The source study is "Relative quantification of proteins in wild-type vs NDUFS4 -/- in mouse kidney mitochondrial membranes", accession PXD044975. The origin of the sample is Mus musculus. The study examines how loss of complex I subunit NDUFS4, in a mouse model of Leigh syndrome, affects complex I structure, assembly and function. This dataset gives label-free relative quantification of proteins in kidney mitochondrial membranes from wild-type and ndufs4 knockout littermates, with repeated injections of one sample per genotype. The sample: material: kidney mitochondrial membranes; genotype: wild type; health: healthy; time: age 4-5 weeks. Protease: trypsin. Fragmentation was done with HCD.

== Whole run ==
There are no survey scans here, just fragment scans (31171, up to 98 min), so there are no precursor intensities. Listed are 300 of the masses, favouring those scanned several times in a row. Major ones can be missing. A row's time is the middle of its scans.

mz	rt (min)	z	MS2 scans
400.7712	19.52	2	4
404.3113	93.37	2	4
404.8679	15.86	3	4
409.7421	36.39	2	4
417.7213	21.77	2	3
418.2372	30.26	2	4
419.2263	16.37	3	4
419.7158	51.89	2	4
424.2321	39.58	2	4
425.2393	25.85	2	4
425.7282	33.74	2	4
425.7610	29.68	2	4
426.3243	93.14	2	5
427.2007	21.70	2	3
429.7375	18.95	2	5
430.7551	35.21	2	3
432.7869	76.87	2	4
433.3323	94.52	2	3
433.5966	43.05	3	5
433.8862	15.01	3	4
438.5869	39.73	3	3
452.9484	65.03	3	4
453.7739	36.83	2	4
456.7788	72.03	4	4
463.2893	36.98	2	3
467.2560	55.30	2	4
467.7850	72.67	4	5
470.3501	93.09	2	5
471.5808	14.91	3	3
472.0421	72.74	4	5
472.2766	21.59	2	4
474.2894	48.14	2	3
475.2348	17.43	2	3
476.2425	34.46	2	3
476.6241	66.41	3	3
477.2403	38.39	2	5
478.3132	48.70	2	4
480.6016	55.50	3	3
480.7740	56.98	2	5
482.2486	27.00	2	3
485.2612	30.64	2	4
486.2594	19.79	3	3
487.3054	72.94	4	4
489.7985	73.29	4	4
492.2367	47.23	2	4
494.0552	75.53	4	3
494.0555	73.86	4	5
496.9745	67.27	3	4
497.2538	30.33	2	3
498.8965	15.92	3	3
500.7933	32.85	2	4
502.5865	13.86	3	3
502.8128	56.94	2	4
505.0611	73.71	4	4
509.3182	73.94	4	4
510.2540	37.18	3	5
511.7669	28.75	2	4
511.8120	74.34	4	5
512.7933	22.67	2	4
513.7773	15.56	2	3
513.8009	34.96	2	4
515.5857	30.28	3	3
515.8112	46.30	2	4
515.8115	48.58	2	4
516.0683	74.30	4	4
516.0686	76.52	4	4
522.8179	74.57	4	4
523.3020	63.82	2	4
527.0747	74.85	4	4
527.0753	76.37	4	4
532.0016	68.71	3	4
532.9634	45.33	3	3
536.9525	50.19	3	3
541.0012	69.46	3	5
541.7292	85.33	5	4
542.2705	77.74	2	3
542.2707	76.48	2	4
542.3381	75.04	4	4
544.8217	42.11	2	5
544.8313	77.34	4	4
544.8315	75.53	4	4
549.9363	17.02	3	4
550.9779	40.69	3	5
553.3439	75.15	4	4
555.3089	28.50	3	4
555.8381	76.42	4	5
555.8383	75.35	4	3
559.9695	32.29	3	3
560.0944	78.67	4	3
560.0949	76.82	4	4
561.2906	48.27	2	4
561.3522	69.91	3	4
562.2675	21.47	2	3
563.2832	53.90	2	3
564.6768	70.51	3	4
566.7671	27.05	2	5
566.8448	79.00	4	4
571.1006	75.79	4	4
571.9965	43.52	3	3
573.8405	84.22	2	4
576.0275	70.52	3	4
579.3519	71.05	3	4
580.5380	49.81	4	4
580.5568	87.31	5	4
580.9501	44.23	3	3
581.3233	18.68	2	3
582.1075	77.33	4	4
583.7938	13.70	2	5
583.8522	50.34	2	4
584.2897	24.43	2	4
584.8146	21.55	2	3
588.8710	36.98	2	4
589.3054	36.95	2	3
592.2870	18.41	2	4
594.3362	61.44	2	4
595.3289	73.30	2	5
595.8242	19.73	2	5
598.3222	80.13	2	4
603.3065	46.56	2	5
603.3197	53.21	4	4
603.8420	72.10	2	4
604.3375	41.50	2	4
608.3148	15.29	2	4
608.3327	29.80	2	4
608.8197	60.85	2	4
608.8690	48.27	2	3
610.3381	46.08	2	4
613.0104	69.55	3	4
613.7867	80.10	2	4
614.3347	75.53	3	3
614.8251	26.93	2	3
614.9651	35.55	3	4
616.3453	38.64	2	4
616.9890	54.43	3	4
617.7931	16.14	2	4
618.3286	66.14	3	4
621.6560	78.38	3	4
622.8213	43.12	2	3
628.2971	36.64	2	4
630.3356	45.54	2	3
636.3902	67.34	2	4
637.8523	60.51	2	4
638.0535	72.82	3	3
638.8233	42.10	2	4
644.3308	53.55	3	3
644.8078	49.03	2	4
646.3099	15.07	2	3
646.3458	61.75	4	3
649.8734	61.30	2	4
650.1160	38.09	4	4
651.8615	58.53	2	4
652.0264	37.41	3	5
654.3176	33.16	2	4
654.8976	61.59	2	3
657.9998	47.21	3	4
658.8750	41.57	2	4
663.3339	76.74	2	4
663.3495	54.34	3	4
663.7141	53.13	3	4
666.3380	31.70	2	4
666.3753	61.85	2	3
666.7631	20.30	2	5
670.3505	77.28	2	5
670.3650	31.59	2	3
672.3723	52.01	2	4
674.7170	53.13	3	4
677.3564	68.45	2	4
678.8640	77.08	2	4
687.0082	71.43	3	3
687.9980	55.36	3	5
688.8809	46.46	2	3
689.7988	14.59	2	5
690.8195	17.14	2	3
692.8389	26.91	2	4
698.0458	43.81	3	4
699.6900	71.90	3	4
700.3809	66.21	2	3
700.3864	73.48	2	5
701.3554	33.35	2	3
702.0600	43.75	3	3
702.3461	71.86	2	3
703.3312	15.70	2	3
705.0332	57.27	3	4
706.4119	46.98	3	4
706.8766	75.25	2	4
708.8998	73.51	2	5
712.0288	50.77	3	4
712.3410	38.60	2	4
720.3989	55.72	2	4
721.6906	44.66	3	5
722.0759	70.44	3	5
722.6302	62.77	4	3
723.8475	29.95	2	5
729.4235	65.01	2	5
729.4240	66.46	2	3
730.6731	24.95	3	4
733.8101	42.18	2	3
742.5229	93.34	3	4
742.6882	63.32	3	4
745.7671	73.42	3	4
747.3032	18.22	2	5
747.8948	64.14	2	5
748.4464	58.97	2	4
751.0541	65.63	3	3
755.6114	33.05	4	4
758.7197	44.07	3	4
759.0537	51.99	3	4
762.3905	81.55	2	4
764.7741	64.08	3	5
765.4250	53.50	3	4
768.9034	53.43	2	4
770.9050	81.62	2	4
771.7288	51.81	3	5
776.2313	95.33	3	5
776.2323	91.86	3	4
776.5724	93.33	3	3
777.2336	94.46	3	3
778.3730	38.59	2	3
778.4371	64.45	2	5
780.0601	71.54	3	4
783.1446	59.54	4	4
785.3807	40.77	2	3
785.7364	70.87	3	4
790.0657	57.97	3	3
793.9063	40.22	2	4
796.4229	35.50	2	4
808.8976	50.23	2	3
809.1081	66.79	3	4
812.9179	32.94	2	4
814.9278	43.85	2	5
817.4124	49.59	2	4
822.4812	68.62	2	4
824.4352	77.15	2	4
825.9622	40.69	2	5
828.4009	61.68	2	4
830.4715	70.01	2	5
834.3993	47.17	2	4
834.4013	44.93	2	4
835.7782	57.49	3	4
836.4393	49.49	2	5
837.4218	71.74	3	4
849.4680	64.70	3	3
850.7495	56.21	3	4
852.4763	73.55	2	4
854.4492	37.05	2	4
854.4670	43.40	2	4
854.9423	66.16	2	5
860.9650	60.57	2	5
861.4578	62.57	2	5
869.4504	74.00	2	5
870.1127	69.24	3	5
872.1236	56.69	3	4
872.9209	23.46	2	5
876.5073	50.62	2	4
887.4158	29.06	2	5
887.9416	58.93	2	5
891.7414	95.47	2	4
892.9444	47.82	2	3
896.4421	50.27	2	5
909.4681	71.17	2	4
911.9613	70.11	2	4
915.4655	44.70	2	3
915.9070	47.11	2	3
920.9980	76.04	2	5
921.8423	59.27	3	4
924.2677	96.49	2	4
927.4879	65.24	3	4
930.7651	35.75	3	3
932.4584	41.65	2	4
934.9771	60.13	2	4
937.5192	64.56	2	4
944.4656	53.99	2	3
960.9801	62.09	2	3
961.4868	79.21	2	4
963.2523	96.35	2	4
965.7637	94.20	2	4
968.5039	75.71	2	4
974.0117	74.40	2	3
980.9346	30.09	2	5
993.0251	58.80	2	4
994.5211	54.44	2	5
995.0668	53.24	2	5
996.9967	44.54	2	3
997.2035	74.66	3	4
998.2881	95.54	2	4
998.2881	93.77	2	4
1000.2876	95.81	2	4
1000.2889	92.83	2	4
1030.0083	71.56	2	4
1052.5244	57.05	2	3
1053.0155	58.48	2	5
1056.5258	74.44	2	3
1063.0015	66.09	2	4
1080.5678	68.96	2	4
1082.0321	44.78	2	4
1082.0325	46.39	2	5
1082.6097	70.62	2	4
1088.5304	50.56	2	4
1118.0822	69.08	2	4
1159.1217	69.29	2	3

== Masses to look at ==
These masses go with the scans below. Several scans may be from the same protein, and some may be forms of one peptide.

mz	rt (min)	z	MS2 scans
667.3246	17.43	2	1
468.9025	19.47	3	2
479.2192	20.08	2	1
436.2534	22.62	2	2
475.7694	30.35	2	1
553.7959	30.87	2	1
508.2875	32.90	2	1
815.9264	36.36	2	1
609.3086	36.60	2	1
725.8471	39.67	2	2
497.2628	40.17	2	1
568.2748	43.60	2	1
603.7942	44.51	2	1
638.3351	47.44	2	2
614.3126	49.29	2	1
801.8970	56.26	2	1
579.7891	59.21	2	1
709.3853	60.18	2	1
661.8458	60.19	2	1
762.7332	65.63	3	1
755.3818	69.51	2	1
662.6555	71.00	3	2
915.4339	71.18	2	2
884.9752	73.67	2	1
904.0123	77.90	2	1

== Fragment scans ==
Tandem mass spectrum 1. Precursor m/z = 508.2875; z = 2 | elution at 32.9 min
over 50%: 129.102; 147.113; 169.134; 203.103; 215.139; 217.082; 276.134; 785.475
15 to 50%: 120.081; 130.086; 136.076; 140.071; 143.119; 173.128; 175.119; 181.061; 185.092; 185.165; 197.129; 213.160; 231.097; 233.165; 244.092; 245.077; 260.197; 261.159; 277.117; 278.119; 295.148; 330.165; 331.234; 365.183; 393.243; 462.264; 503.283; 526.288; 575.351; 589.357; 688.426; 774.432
What each peak is: 129.102 = y1-H2O, 130.086 = y1-NH3, 147.113 = y1, 203.103 = a2, 231.097 = b2, 260.197 = y2, 330.165 = VET internal, 393.243 = y7 2+, 526.288 = PVETV internal, 589.357 = y5, 688.426 = y6, 785.475 = y7
Ranked matches:
* TEPVETVLK	strong, 90%
From: Prostaglandin reductase-3 (Ptgr3, Q8BGC4)

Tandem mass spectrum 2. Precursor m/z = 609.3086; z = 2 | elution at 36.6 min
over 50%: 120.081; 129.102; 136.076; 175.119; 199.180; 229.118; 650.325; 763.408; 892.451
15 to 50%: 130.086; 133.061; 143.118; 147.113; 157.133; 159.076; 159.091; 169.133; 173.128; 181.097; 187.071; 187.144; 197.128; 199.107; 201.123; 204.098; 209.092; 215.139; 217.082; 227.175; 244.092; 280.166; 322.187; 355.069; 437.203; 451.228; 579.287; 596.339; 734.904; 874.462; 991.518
What each peak is: 120.081 = imm. F, 175.119 = y1, 199.107 = a2, 209.092 = b2-H2O, 322.187 = y2, 437.203 = b4-H2O, 451.228 = y3, 579.287 = y4, 650.325 = y5, 763.408 = y6, 892.451 = y7, 991.518 = y8
Ranked matches:
* EPVELAQEFR	strong, 90%
From: NADH dehydrogenase [ubiquinone] iron-sulfur protein 3, mitochondrial (Ndufs3, Q9DCT2)

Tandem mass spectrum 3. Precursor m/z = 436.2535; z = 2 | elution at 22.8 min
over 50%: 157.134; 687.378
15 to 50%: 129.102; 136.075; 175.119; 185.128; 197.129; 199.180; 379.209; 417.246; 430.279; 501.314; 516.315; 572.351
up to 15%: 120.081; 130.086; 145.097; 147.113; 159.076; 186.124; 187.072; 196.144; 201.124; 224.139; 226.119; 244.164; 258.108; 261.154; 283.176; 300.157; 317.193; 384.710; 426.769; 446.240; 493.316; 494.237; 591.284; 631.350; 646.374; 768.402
What each peak is: 157.134 = a2, 159.076 = DA-CO internal, 175.119 = y1, 185.128 = b2, 187.072 = DA internal, 258.108 = DAA internal, 300.157 = b3, 317.193 = y3, 430.279 = y4, 501.314 = y5, 572.351 = y6, 687.378 = y7
Ranked matches:
* AIDAALAAR	very strong, 99%
From: Delta-1-pyrroline-5-carboxylate dehydrogenase, mitochondrial (Aldh4a1, Q8CHT0)

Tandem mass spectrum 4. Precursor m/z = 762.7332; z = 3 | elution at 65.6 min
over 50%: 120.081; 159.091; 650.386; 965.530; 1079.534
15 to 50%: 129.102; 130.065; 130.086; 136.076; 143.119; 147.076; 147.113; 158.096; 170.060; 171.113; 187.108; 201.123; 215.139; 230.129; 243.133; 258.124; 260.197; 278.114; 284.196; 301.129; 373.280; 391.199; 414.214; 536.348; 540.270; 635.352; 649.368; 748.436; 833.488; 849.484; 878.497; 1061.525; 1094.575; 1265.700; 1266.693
What each peak is: 129.102 = y1-H2O, 130.086 = y1-NH3, 136.076 = imm. Y, 143.119 = a2, 147.113 = y1, 171.113 = b2, 201.123 = VT internal, 215.139 = IE-CO internal, 243.133 = IE internal, 260.197 = y2, 278.114 = NY internal, 284.196 = b3, 373.280 = y3, 391.199 = INY internal, 536.348 = y4, 540.270 = b10 2+, 649.368 = b6, 650.386 = y5, 748.436 = b7, 849.484 = b8, 878.497 = y7, 965.530 = y8, 1061.525 = b10-H2O, 1079.534 = b10, 1094.575 = y9
Ranked matches:
* IGLLDHVTN[+0.9840]DIESDINYLLK	strong, 95%
From: Angiotensin-converting enzyme (Ace, P09470)

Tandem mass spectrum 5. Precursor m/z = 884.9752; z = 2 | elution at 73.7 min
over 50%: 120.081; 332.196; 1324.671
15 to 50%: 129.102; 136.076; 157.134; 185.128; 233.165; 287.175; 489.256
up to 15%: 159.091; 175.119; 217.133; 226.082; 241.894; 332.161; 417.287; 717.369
What each peak is: 120.081 = imm. F, 136.076 = imm. Y, 157.134 = a2, 159.091 = imm. W, 175.119 = y1, 185.128 = b2, 332.161 = PFS internal, 332.196 = b3, 489.256 = y3, 717.369 = y5, 1324.671 = y10
Ranked matches:
* IAFIPFSYLIDQWR	strong, 90%
From: Angiotensin-converting enzyme (Ace, P09470)

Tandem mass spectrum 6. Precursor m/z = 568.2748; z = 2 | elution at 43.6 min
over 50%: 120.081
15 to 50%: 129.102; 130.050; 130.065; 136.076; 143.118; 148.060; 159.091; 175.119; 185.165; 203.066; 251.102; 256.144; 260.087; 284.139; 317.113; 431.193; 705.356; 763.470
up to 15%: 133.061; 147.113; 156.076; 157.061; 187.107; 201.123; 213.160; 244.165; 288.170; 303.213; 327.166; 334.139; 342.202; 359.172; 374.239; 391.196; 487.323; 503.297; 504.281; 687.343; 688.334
What each peak is: 120.081 = imm. F, 130.050 = y1-H2O, 148.060 = y1, 159.091 = imm. W, 334.139 = y2, 391.196 = b3, 431.193 = y3, 504.281 = b4, 687.343 = b6-H2O, 688.334 = b6-NH3, 705.356 = b6
Ranked matches:
* KFDLNSPWE	very strong, 99%
From: NADH dehydrogenase [ubiquinone] iron-sulfur protein 3, mitochondrial (Ndufs3, Q9DCT2)

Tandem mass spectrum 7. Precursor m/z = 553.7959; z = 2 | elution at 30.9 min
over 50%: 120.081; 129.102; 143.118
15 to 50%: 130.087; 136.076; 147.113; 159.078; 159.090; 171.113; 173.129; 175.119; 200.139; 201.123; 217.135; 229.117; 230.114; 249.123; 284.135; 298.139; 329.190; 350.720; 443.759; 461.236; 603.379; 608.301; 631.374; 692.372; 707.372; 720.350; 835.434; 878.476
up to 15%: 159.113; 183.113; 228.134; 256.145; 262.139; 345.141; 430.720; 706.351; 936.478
What each peak is: 120.081 = imm. F, 129.102 = y1-H2O, 130.087 = y1-NH3, 143.118 = a2, 147.113 = y1, 171.113 = b2, 228.134 = GAV internal, 230.114 = TGA internal, 262.139 = y2, 461.236 = y4, 608.301 = y5, 707.372 = y6, 835.434 = y8, 936.478 = y9
Ranked matches:
* GLTGAVFAQDK	very strong, 99%
From: Delta-1-pyrroline-5-carboxylate dehydrogenase, mitochondrial (Aldh4a1, Q8CHT0)

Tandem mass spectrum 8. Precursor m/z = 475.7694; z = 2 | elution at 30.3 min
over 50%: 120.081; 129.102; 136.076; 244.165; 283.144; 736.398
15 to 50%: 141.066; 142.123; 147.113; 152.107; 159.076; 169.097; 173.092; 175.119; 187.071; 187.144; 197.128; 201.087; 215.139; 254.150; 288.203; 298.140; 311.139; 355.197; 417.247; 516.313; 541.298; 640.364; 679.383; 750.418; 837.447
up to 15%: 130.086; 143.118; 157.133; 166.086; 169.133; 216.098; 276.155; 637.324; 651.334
What each peak is: 136.076 = imm. Y, 141.066 = TG-H2O internal, 159.076 = TG internal, 175.119 = y1, 187.144 = a2, 197.128 = b2-H2O, 215.139 = b2, 244.165 = a3, 254.150 = b3-H2O, 288.203 = y2, 417.247 = y3, 516.313 = y4, 679.383 = y5, 736.398 = y6, 837.447 = y7
Ranked matches:
* LTGYVELR	very strong, 98%
From: NADH dehydrogenase [ubiquinone] iron-sulfur protein 3, mitochondrial (Ndufs3, Q9DCT2)

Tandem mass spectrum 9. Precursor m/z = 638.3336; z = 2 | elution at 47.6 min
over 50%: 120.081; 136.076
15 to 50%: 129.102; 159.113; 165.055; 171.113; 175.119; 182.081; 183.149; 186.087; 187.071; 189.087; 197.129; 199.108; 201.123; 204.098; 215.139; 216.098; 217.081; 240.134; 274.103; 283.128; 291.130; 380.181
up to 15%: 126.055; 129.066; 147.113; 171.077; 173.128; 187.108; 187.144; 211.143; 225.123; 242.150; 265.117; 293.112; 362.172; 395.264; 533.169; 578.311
What each peak is: 120.081 = imm. F, 173.128 = a2, 186.087 = y2-H2O, 187.071 = y2-NH3, 201.123 = b2, 204.098 = y2, 274.103 = y3-NH3, 291.130 = y3, 395.264 = PILA internal
Ranked matches:
* VTNEPILAFSQG	weak, 60%
From: Delta-1-pyrroline-5-carboxylate dehydrogenase, mitochondrial (Aldh4a1, Q8CHT0), if the peptide is right

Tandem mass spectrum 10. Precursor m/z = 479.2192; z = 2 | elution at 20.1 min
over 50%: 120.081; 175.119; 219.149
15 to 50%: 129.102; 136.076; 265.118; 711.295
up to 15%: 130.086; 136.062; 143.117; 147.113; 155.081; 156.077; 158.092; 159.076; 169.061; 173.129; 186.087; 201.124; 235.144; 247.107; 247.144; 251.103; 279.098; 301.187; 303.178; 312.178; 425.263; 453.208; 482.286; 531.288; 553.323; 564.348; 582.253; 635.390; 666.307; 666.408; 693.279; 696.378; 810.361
What each peak is: 120.081 = imm. F, 136.076 = imm. Y, 158.092 = y1-NH3, 175.119 = y1, 219.149 = a2, 247.144 = b2, 251.103 = YD-CO internal, 279.098 = YD internal, 453.208 = y3, 582.253 = y4, 693.279 = y5-H2O, 711.295 = y5, 810.361 = y6
Ranked matches:
* FVEEYDR	very strong, 99%
From: Angiotensin-converting enzyme (Ace, P09470)

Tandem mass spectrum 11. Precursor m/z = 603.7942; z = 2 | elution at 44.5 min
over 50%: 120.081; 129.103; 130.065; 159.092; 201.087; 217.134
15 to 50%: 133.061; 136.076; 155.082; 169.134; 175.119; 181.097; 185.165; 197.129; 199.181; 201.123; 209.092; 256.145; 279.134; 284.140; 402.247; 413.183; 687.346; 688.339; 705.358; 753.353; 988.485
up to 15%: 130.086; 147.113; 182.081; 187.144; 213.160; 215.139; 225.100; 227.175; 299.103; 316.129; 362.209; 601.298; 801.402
What each peak is: 120.081 = imm. F, 159.092 = imm. W, 201.087 = y2-H2O, 413.183 = PWE internal, 601.298 = b5-NH3, 687.346 = b6-H2O, 688.339 = b6-NH3, 705.358 = b6, 988.485 = b8
Ranked matches:
* KFDLNSPWEA	weak, 60%
From: NADH dehydrogenase [ubiquinone] iron-sulfur protein 3, mitochondrial (Ndufs3, Q9DCT2), if the peptide is right

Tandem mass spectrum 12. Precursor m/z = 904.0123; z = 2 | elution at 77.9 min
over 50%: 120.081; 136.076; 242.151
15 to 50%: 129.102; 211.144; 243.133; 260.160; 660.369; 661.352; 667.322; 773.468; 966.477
What each peak is: 120.081 = imm. F, 211.144 = b2, 242.151 = y2-H2O, 243.133 = y2-NH3, 260.160 = y2, 660.369 = b7, 773.468 = b8
Ranked matches:
* LPPGPTPLPFVGNFLQL	strong, 90%
From: Cytochrome P450 2A4 (Cyp2a4, P15392)

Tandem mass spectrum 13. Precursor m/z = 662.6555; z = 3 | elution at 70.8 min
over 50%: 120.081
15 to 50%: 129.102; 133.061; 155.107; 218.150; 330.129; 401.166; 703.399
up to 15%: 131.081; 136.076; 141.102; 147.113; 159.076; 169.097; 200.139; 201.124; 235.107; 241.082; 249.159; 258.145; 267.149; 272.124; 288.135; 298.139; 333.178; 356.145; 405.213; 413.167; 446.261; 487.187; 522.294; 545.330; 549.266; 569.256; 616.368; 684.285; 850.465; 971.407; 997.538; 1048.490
What each peak is: 120.081 = imm. F, 129.102 = a2, 131.081 = GT-CO internal, 141.102 = PA-CO internal, 147.113 = y1, 159.076 = GT internal, 169.097 = PA internal, 200.139 = y2-H2O, 201.124 = y2-NH3, 218.150 = y2, 235.107 = FS internal, 258.145 = SAV internal, 272.124 = b3, 298.139 = PAE internal, 333.178 = y3, 405.213 = FSAV internal, 413.167 = DPAE internal, 446.261 = y4, 545.330 = y5, 569.256 = b6, 616.368 = y6, 684.285 = b7, 703.399 = y7, 850.465 = y8, 971.407 = b10-H2O, 997.538 = y9
Ranked matches:
* VGDPAEDFGTFFSAVIDAK	very strong, 99%
From: Delta-1-pyrroline-5-carboxylate dehydrogenase, mitochondrial (Aldh4a1, Q8CHT0)

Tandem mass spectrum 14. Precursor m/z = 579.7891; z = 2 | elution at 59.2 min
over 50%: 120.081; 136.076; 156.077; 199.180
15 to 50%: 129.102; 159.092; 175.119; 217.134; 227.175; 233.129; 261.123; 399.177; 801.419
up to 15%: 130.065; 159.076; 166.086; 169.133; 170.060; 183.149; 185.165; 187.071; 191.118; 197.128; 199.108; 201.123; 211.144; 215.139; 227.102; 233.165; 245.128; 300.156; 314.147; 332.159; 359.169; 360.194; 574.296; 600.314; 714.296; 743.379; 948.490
What each peak is: 120.081 = imm. F, 156.077 = y1, 159.076 = EG-CO internal, 159.092 = imm. W, 187.071 = EG internal, 199.180 = a2, 227.175 = b2, 399.177 = y3, 714.296 = y5
Ranked matches:
* LLFAWEGWH	strong, 95%
From: Angiotensin-converting enzyme (Ace, P09470)

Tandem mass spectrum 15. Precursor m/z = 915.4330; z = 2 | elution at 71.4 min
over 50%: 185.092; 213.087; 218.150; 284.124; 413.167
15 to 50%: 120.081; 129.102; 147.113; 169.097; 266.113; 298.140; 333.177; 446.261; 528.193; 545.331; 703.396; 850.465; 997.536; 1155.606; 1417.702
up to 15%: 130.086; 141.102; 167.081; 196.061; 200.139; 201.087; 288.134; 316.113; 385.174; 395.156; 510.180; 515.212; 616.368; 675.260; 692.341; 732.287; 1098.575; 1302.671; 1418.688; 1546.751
Compared with scan 13, this peptide measures about 156.09 Da lighter. The peaks in common include that scan's y2, y3, y4, y5, y6, y7, y8 and y9. Shifted by that mass: scan 13's b6 to 413.167 (b4 here), b7 to 528.193 (b5 here).
What each peak is: 120.081 = imm. F, 129.102 = y1-H2O, 130.086 = y1-NH3, 141.102 = PA-CO internal, 147.113 = y1, 169.097 = PA internal, 185.092 = a2, 200.139 = y2-H2O, 201.087 = AE internal, 213.087 = b2, 218.150 = y2, 266.113 = b3-H2O, 284.124 = b3, 298.140 = PAE internal, 316.113 = AED internal, 333.177 = y3, 385.174 = a4, 395.156 = b4-H2O, 413.167 = b4, 446.261 = y4, 510.180 = b5-H2O, 528.193 = b5, 545.331 = y5, 616.368 = y6, 675.260 = b6, 703.396 = y7, 732.287 = b7, 850.465 = y8, 997.536 = y9, 1098.575 = y10, 1155.606 = y11, 1302.671 = y12, 1417.702 = y13, 1546.751 = y14
Ranked matches:
* DPAEDFGTFFSAVIDAK	very strong, 99%
From: Delta-1-pyrroline-5-carboxylate dehydrogenase, mitochondrial (Aldh4a1, Q8CHT0)

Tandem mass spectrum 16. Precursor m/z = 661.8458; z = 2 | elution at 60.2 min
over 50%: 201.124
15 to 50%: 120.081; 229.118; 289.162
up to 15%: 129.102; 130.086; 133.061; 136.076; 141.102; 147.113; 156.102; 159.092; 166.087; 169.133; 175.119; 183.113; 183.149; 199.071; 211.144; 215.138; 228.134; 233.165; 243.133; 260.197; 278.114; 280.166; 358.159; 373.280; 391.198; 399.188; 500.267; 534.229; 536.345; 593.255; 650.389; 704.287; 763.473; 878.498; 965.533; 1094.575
Relative to scan 4, this peptide measures about 963.50 Da lighter. Recurring here: scan 4's y1, y2, y3, y4, y5, y7, y8 and y9.
What each peak is: 129.102 = y1-H2O, 130.086 = y1-NH3, 136.076 = imm. Y, 147.113 = y1, 201.124 = a2, 215.138 = IE-CO internal, 228.134 = IN internal, 229.118 = b2, 243.133 = IE internal, 260.197 = y2, 278.114 = NY internal, 358.159 = b3, 373.280 = y3, 391.198 = INY internal, 536.345 = y4, 650.389 = y5, 763.473 = y6, 878.498 = y7, 965.533 = y8, 1094.575 = y9
Ranked matches:
* DIESDINYLLK	very strong, 99%
From: Angiotensin-converting enzyme (Ace, P09470)

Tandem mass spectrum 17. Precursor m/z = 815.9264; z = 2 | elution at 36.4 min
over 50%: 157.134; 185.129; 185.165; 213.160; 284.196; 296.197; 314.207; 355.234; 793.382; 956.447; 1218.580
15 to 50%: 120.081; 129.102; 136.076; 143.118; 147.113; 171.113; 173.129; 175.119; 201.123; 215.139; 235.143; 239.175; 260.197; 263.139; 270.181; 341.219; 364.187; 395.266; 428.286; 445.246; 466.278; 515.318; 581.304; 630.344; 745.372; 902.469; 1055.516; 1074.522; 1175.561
What each peak is: 136.076 = imm. Y, 173.129 = TV-CO internal, 175.119 = y1, 185.165 = a2, 201.123 = TV internal, 213.160 = b2, 215.139 = LT internal, 235.143 = VY-CO internal, 263.139 = VY internal, 296.197 = b3-H2O, 314.207 = b3, 364.187 = TVY internal, 395.266 = b4-H2O, 466.278 = y3, 581.304 = y4, 793.382 = y6, 956.447 = y7, 1055.516 = y8, 1218.580 = y9
Ranked matches:
* VLTVYVYPDDKYR	very strong, 99%
From: Delta-1-pyrroline-5-carboxylate dehydrogenase, mitochondrial (Aldh4a1, Q8CHT0)

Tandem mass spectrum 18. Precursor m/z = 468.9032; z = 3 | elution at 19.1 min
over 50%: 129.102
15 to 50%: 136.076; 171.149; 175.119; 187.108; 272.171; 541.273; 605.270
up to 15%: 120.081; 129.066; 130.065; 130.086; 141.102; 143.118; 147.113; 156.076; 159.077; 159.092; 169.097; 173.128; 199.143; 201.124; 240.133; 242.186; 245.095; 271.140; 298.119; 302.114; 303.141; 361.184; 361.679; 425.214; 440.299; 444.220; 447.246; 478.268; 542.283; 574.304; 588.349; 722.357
What each peak is: 159.092 = imm. W, 175.119 = y1, 240.133 = b2-H2O, 271.140 = y5-CH4SO 2+, 303.141 = y5 2+, 361.184 = y3, 444.220 = b3, 541.273 = y5-CH4SO, 605.270 = y5
Ranked matches:
* KEWDLKPM[+15.9949]ADR	strong, 90%
From: Delta-1-pyrroline-5-carboxylate dehydrogenase, mitochondrial (Aldh4a1, Q8CHT0)

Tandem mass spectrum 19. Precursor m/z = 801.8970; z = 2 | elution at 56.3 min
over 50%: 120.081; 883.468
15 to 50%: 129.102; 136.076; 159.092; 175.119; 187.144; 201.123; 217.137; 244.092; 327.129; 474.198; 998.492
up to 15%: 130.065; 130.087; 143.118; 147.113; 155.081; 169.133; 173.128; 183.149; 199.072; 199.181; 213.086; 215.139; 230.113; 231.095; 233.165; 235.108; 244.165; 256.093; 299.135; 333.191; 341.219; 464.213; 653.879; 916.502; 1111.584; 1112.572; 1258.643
What each peak is: 120.081 = imm. F, 136.076 = imm. Y, 173.128 = LS-CO internal, 175.119 = y1, 199.072 = b2-H2O, 201.123 = LS internal, 213.086 = DP internal, 244.092 = N[+0.9840]GA internal, 256.093 = b3-H2O, 327.129 = b4-H2O, 474.198 = b5-H2O, 883.468 = y7, 998.492 = y8, 1111.584 = y9, 1258.643 = y10
Ranked matches:
* TN[+0.9840]GAFIDPTFYLSR	strong, 90%
From: Cytochrome P450 2A4 (Cyp2a4, P15392) (or a close relative)

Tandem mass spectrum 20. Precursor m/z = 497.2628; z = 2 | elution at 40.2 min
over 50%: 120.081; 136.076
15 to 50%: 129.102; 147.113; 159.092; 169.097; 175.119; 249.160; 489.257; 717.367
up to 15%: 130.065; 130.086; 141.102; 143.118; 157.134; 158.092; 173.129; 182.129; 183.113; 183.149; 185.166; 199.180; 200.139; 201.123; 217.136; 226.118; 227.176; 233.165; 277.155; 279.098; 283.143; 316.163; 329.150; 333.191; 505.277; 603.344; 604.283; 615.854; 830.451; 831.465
Against scan 5, this peptide measures about 775.42 Da lighter. Shared peaks include that scan's y1, y3 and y5.
What each peak is: 136.076 = imm. Y, 158.092 = y1-NH3, 159.092 = imm. W, 175.119 = y1, 199.180 = LI-CO internal, 227.176 = LI internal, 249.160 = a2, 277.155 = b2, 489.257 = y3, 604.283 = y4, 717.367 = y5, 830.451 = y6
Ranked matches:
* YLIDQWR	very strong, 99%
From: Angiotensin-converting enzyme (Ace, P09470)

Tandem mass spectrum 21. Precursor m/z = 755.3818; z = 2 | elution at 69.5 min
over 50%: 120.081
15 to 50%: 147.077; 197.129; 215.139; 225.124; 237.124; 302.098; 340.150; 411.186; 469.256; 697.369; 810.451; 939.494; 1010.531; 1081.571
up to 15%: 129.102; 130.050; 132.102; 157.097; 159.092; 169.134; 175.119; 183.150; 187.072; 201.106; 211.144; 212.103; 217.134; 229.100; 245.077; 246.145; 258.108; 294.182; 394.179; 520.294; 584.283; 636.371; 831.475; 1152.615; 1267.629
What each peak is: 120.081 = imm. F, 175.119 = y1, 187.072 = DA internal, 215.139 = a2, 225.124 = b2-H2O, 258.108 = DAA internal, 340.150 = b3-H2O, 411.186 = b4-H2O, 469.256 = y3, 584.283 = y4, 697.369 = y5, 810.451 = y6, 939.494 = y7, 1010.531 = y8, 1081.571 = y9, 1152.615 = y10, 1267.629 = y11
Ranked matches:
* EIDAAAELIDFFR	very strong, 99%
From: Delta-1-pyrroline-5-carboxylate dehydrogenase, mitochondrial (Aldh4a1, Q8CHT0)

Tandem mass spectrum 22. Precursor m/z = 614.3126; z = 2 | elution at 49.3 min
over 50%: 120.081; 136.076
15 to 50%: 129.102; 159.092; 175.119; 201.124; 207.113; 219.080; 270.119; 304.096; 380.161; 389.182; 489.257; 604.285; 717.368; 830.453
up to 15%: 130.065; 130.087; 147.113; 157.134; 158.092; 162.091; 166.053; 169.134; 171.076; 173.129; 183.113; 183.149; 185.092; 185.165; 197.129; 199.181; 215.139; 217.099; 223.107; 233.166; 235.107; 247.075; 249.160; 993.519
Relative to scan 20, this peptide measures about 234.10 Da heavier. Shared peaks include scan 20's y1, y3, y4, y5 and y6.
What each peak is: 120.081 = imm. F, 136.076 = imm. Y, 158.092 = y1-NH3, 159.092 = imm. W, 175.119 = y1, 207.113 = a2, 217.099 = b2-H2O, 235.107 = b2, 380.161 = b3-H2O, 489.257 = y3, 604.285 = y4, 717.368 = y5, 830.453 = y6, 993.519 = y7
Ranked matches:
* FSYLIDQWR	very strong, 99%
From: Angiotensin-converting enzyme (Ace, P09470)

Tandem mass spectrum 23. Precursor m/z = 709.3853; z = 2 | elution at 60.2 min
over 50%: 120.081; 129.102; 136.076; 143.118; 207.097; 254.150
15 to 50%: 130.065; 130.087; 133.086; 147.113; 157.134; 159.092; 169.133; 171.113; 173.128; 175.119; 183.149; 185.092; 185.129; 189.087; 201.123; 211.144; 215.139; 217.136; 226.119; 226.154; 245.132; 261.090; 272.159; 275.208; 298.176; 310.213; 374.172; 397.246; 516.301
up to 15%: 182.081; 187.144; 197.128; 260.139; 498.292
What each peak is: 189.087 = y2-H2O, 207.097 = y2, 254.150 = b3-H2O, 272.159 = b3, 498.292 = y5-H2O, 516.301 = y5
Ranked matches:
* GTLMELGISPIVTS	weak, 60%
From: Protein transport protein Sec61 subunit alpha isoform 1 (Sec61a1, P61620) (or a close relative), if the peptide is right

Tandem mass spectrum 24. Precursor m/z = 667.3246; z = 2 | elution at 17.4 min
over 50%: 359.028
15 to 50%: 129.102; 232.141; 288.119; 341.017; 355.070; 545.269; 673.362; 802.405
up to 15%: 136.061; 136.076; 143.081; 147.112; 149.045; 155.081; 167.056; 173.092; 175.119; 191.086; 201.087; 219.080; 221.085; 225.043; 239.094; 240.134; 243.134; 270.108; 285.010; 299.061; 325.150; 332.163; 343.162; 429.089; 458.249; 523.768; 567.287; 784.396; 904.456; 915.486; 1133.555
What each peak is: 173.092 = a2, 175.119 = y1, 201.087 = b2, 232.141 = y2, 270.108 = b3-H2O, 288.119 = b3, 332.163 = SML internal, 458.249 = y8 2+, 523.768 = y9 2+, 545.269 = y5, 567.287 = y10 2+, 673.362 = y6, 784.396 = y7-H2O, 802.405 = y7, 915.486 = y8, 1133.555 = y10
Ranked matches:
* AESMLEKPTDGR	very strong, 99%
From: Angiotensin-converting enzyme (Ace, P09470)

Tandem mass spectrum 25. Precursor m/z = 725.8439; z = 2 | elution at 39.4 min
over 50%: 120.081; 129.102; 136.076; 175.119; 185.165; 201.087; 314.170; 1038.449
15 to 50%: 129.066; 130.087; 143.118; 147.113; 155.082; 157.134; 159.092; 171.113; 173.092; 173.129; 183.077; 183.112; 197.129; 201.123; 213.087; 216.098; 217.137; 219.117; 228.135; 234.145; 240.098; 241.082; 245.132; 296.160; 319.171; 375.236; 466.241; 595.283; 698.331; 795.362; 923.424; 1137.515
What each peak is: 120.081 = imm. F, 173.092 = a2, 175.119 = y1, 183.077 = b2-H2O, 201.087 = b2, 296.160 = b3-H2O, 314.170 = b3, 319.171 = y3, 466.241 = y4, 595.283 = y5, 795.362 = y7, 923.424 = y8, 1038.449 = y9, 1137.515 = y10
Ranked matches:
* EALVDQAEEFSGR	very strong, 99%
From: Cytochrome P450 2A4 (Cyp2a4, P15392) (or a close relative)

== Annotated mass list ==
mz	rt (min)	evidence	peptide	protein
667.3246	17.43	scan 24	AESMLEKPTDGR	Ace
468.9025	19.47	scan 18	KEWDLKPM[+15.9949]ADR	Aldh4a1
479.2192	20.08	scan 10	FVEEYDR	Ace
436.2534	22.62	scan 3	AIDAALAAR	Aldh4a1
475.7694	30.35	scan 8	LTGYVELR	Ndufs3
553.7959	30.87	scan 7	GLTGAVFAQDK	Aldh4a1
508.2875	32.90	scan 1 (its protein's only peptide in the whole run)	TEPVETVLK	Ptgr3 (rests on one peptide)
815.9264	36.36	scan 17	VLTVYVYPDDKYR	Aldh4a1
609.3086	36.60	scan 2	EPVELAQEFR	Ndufs3
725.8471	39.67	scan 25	EALVDQAEEFSGR	Cyp2a4 (or a close relative)
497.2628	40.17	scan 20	YLIDQWR	Ace
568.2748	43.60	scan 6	KFDLNSPWE	Ndufs3
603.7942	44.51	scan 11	KFDLNSPWEA (uncertain)	Ndufs3, if the peptide is right
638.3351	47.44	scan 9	VTNEPILAFSQG (uncertain)	Aldh4a1, if the peptide is right
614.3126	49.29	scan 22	FSYLIDQWR	Ace
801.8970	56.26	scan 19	TN[+0.9840]GAFIDPTFYLSR	Cyp2a4 (or a close relative)
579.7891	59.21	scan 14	LLFAWEGWH	Ace
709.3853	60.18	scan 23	GTLMELGISPIVTS (uncertain)	Sec61a1 (or a close relative), if the peptide is right
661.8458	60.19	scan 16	DIESDINYLLK	Ace
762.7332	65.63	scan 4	IGLLDHVTN[+0.9840]DIESDINYLLK	Ace
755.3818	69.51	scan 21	EIDAAAELIDFFR	Aldh4a1
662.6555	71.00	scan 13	VGDPAEDFGTFFSAVIDAK	Aldh4a1
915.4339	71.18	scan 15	DPAEDFGTFFSAVIDAK	Aldh4a1
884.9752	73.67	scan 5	IAFIPFSYLIDQWR	Ace
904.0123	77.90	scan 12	LPPGPTPLPFVGNFLQL	Cyp2a4

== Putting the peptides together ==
- Scans 2, 6 and 8: 3 peptides of NADH dehydrogenase [ubiquinone] iron-sulfur protein 3, mitochondrial (Ndufs3, Q9DCT2). These scans cover residues 203-210 and 221-239 of its 263 residues. Scan 11 may belong here too.
- Scans 3, 7, 13, 15, 17, 18 and 21: 7 peptides of Delta-1-pyrroline-5-carboxylate dehydrogenase, mitochondrial (Aldh4a1, Q8CHT0). These scans cover residues 104-123, 158-170, 376-394, 451-463 and 476-486 of its 562 residues. Scan 9 may belong here too.
- Scans 4, 5, 10, 14, 16, 20, 22 and 24: 8 peptides of Angiotensin-converting enzyme (Ace, P09470). These scans cover residues 190-198, 349-360, 442-461, 657-663 and 1065-1078 of its 1312 residues.
- Scans 12, 19 and 25: 3 peptides of Cytochrome P450 2A4 (Cyp2a4, P15392). These scans cover residues 33-49, 89-101 and 163-176 of its 494 residues. 2 of the peptides could also come from a close relative.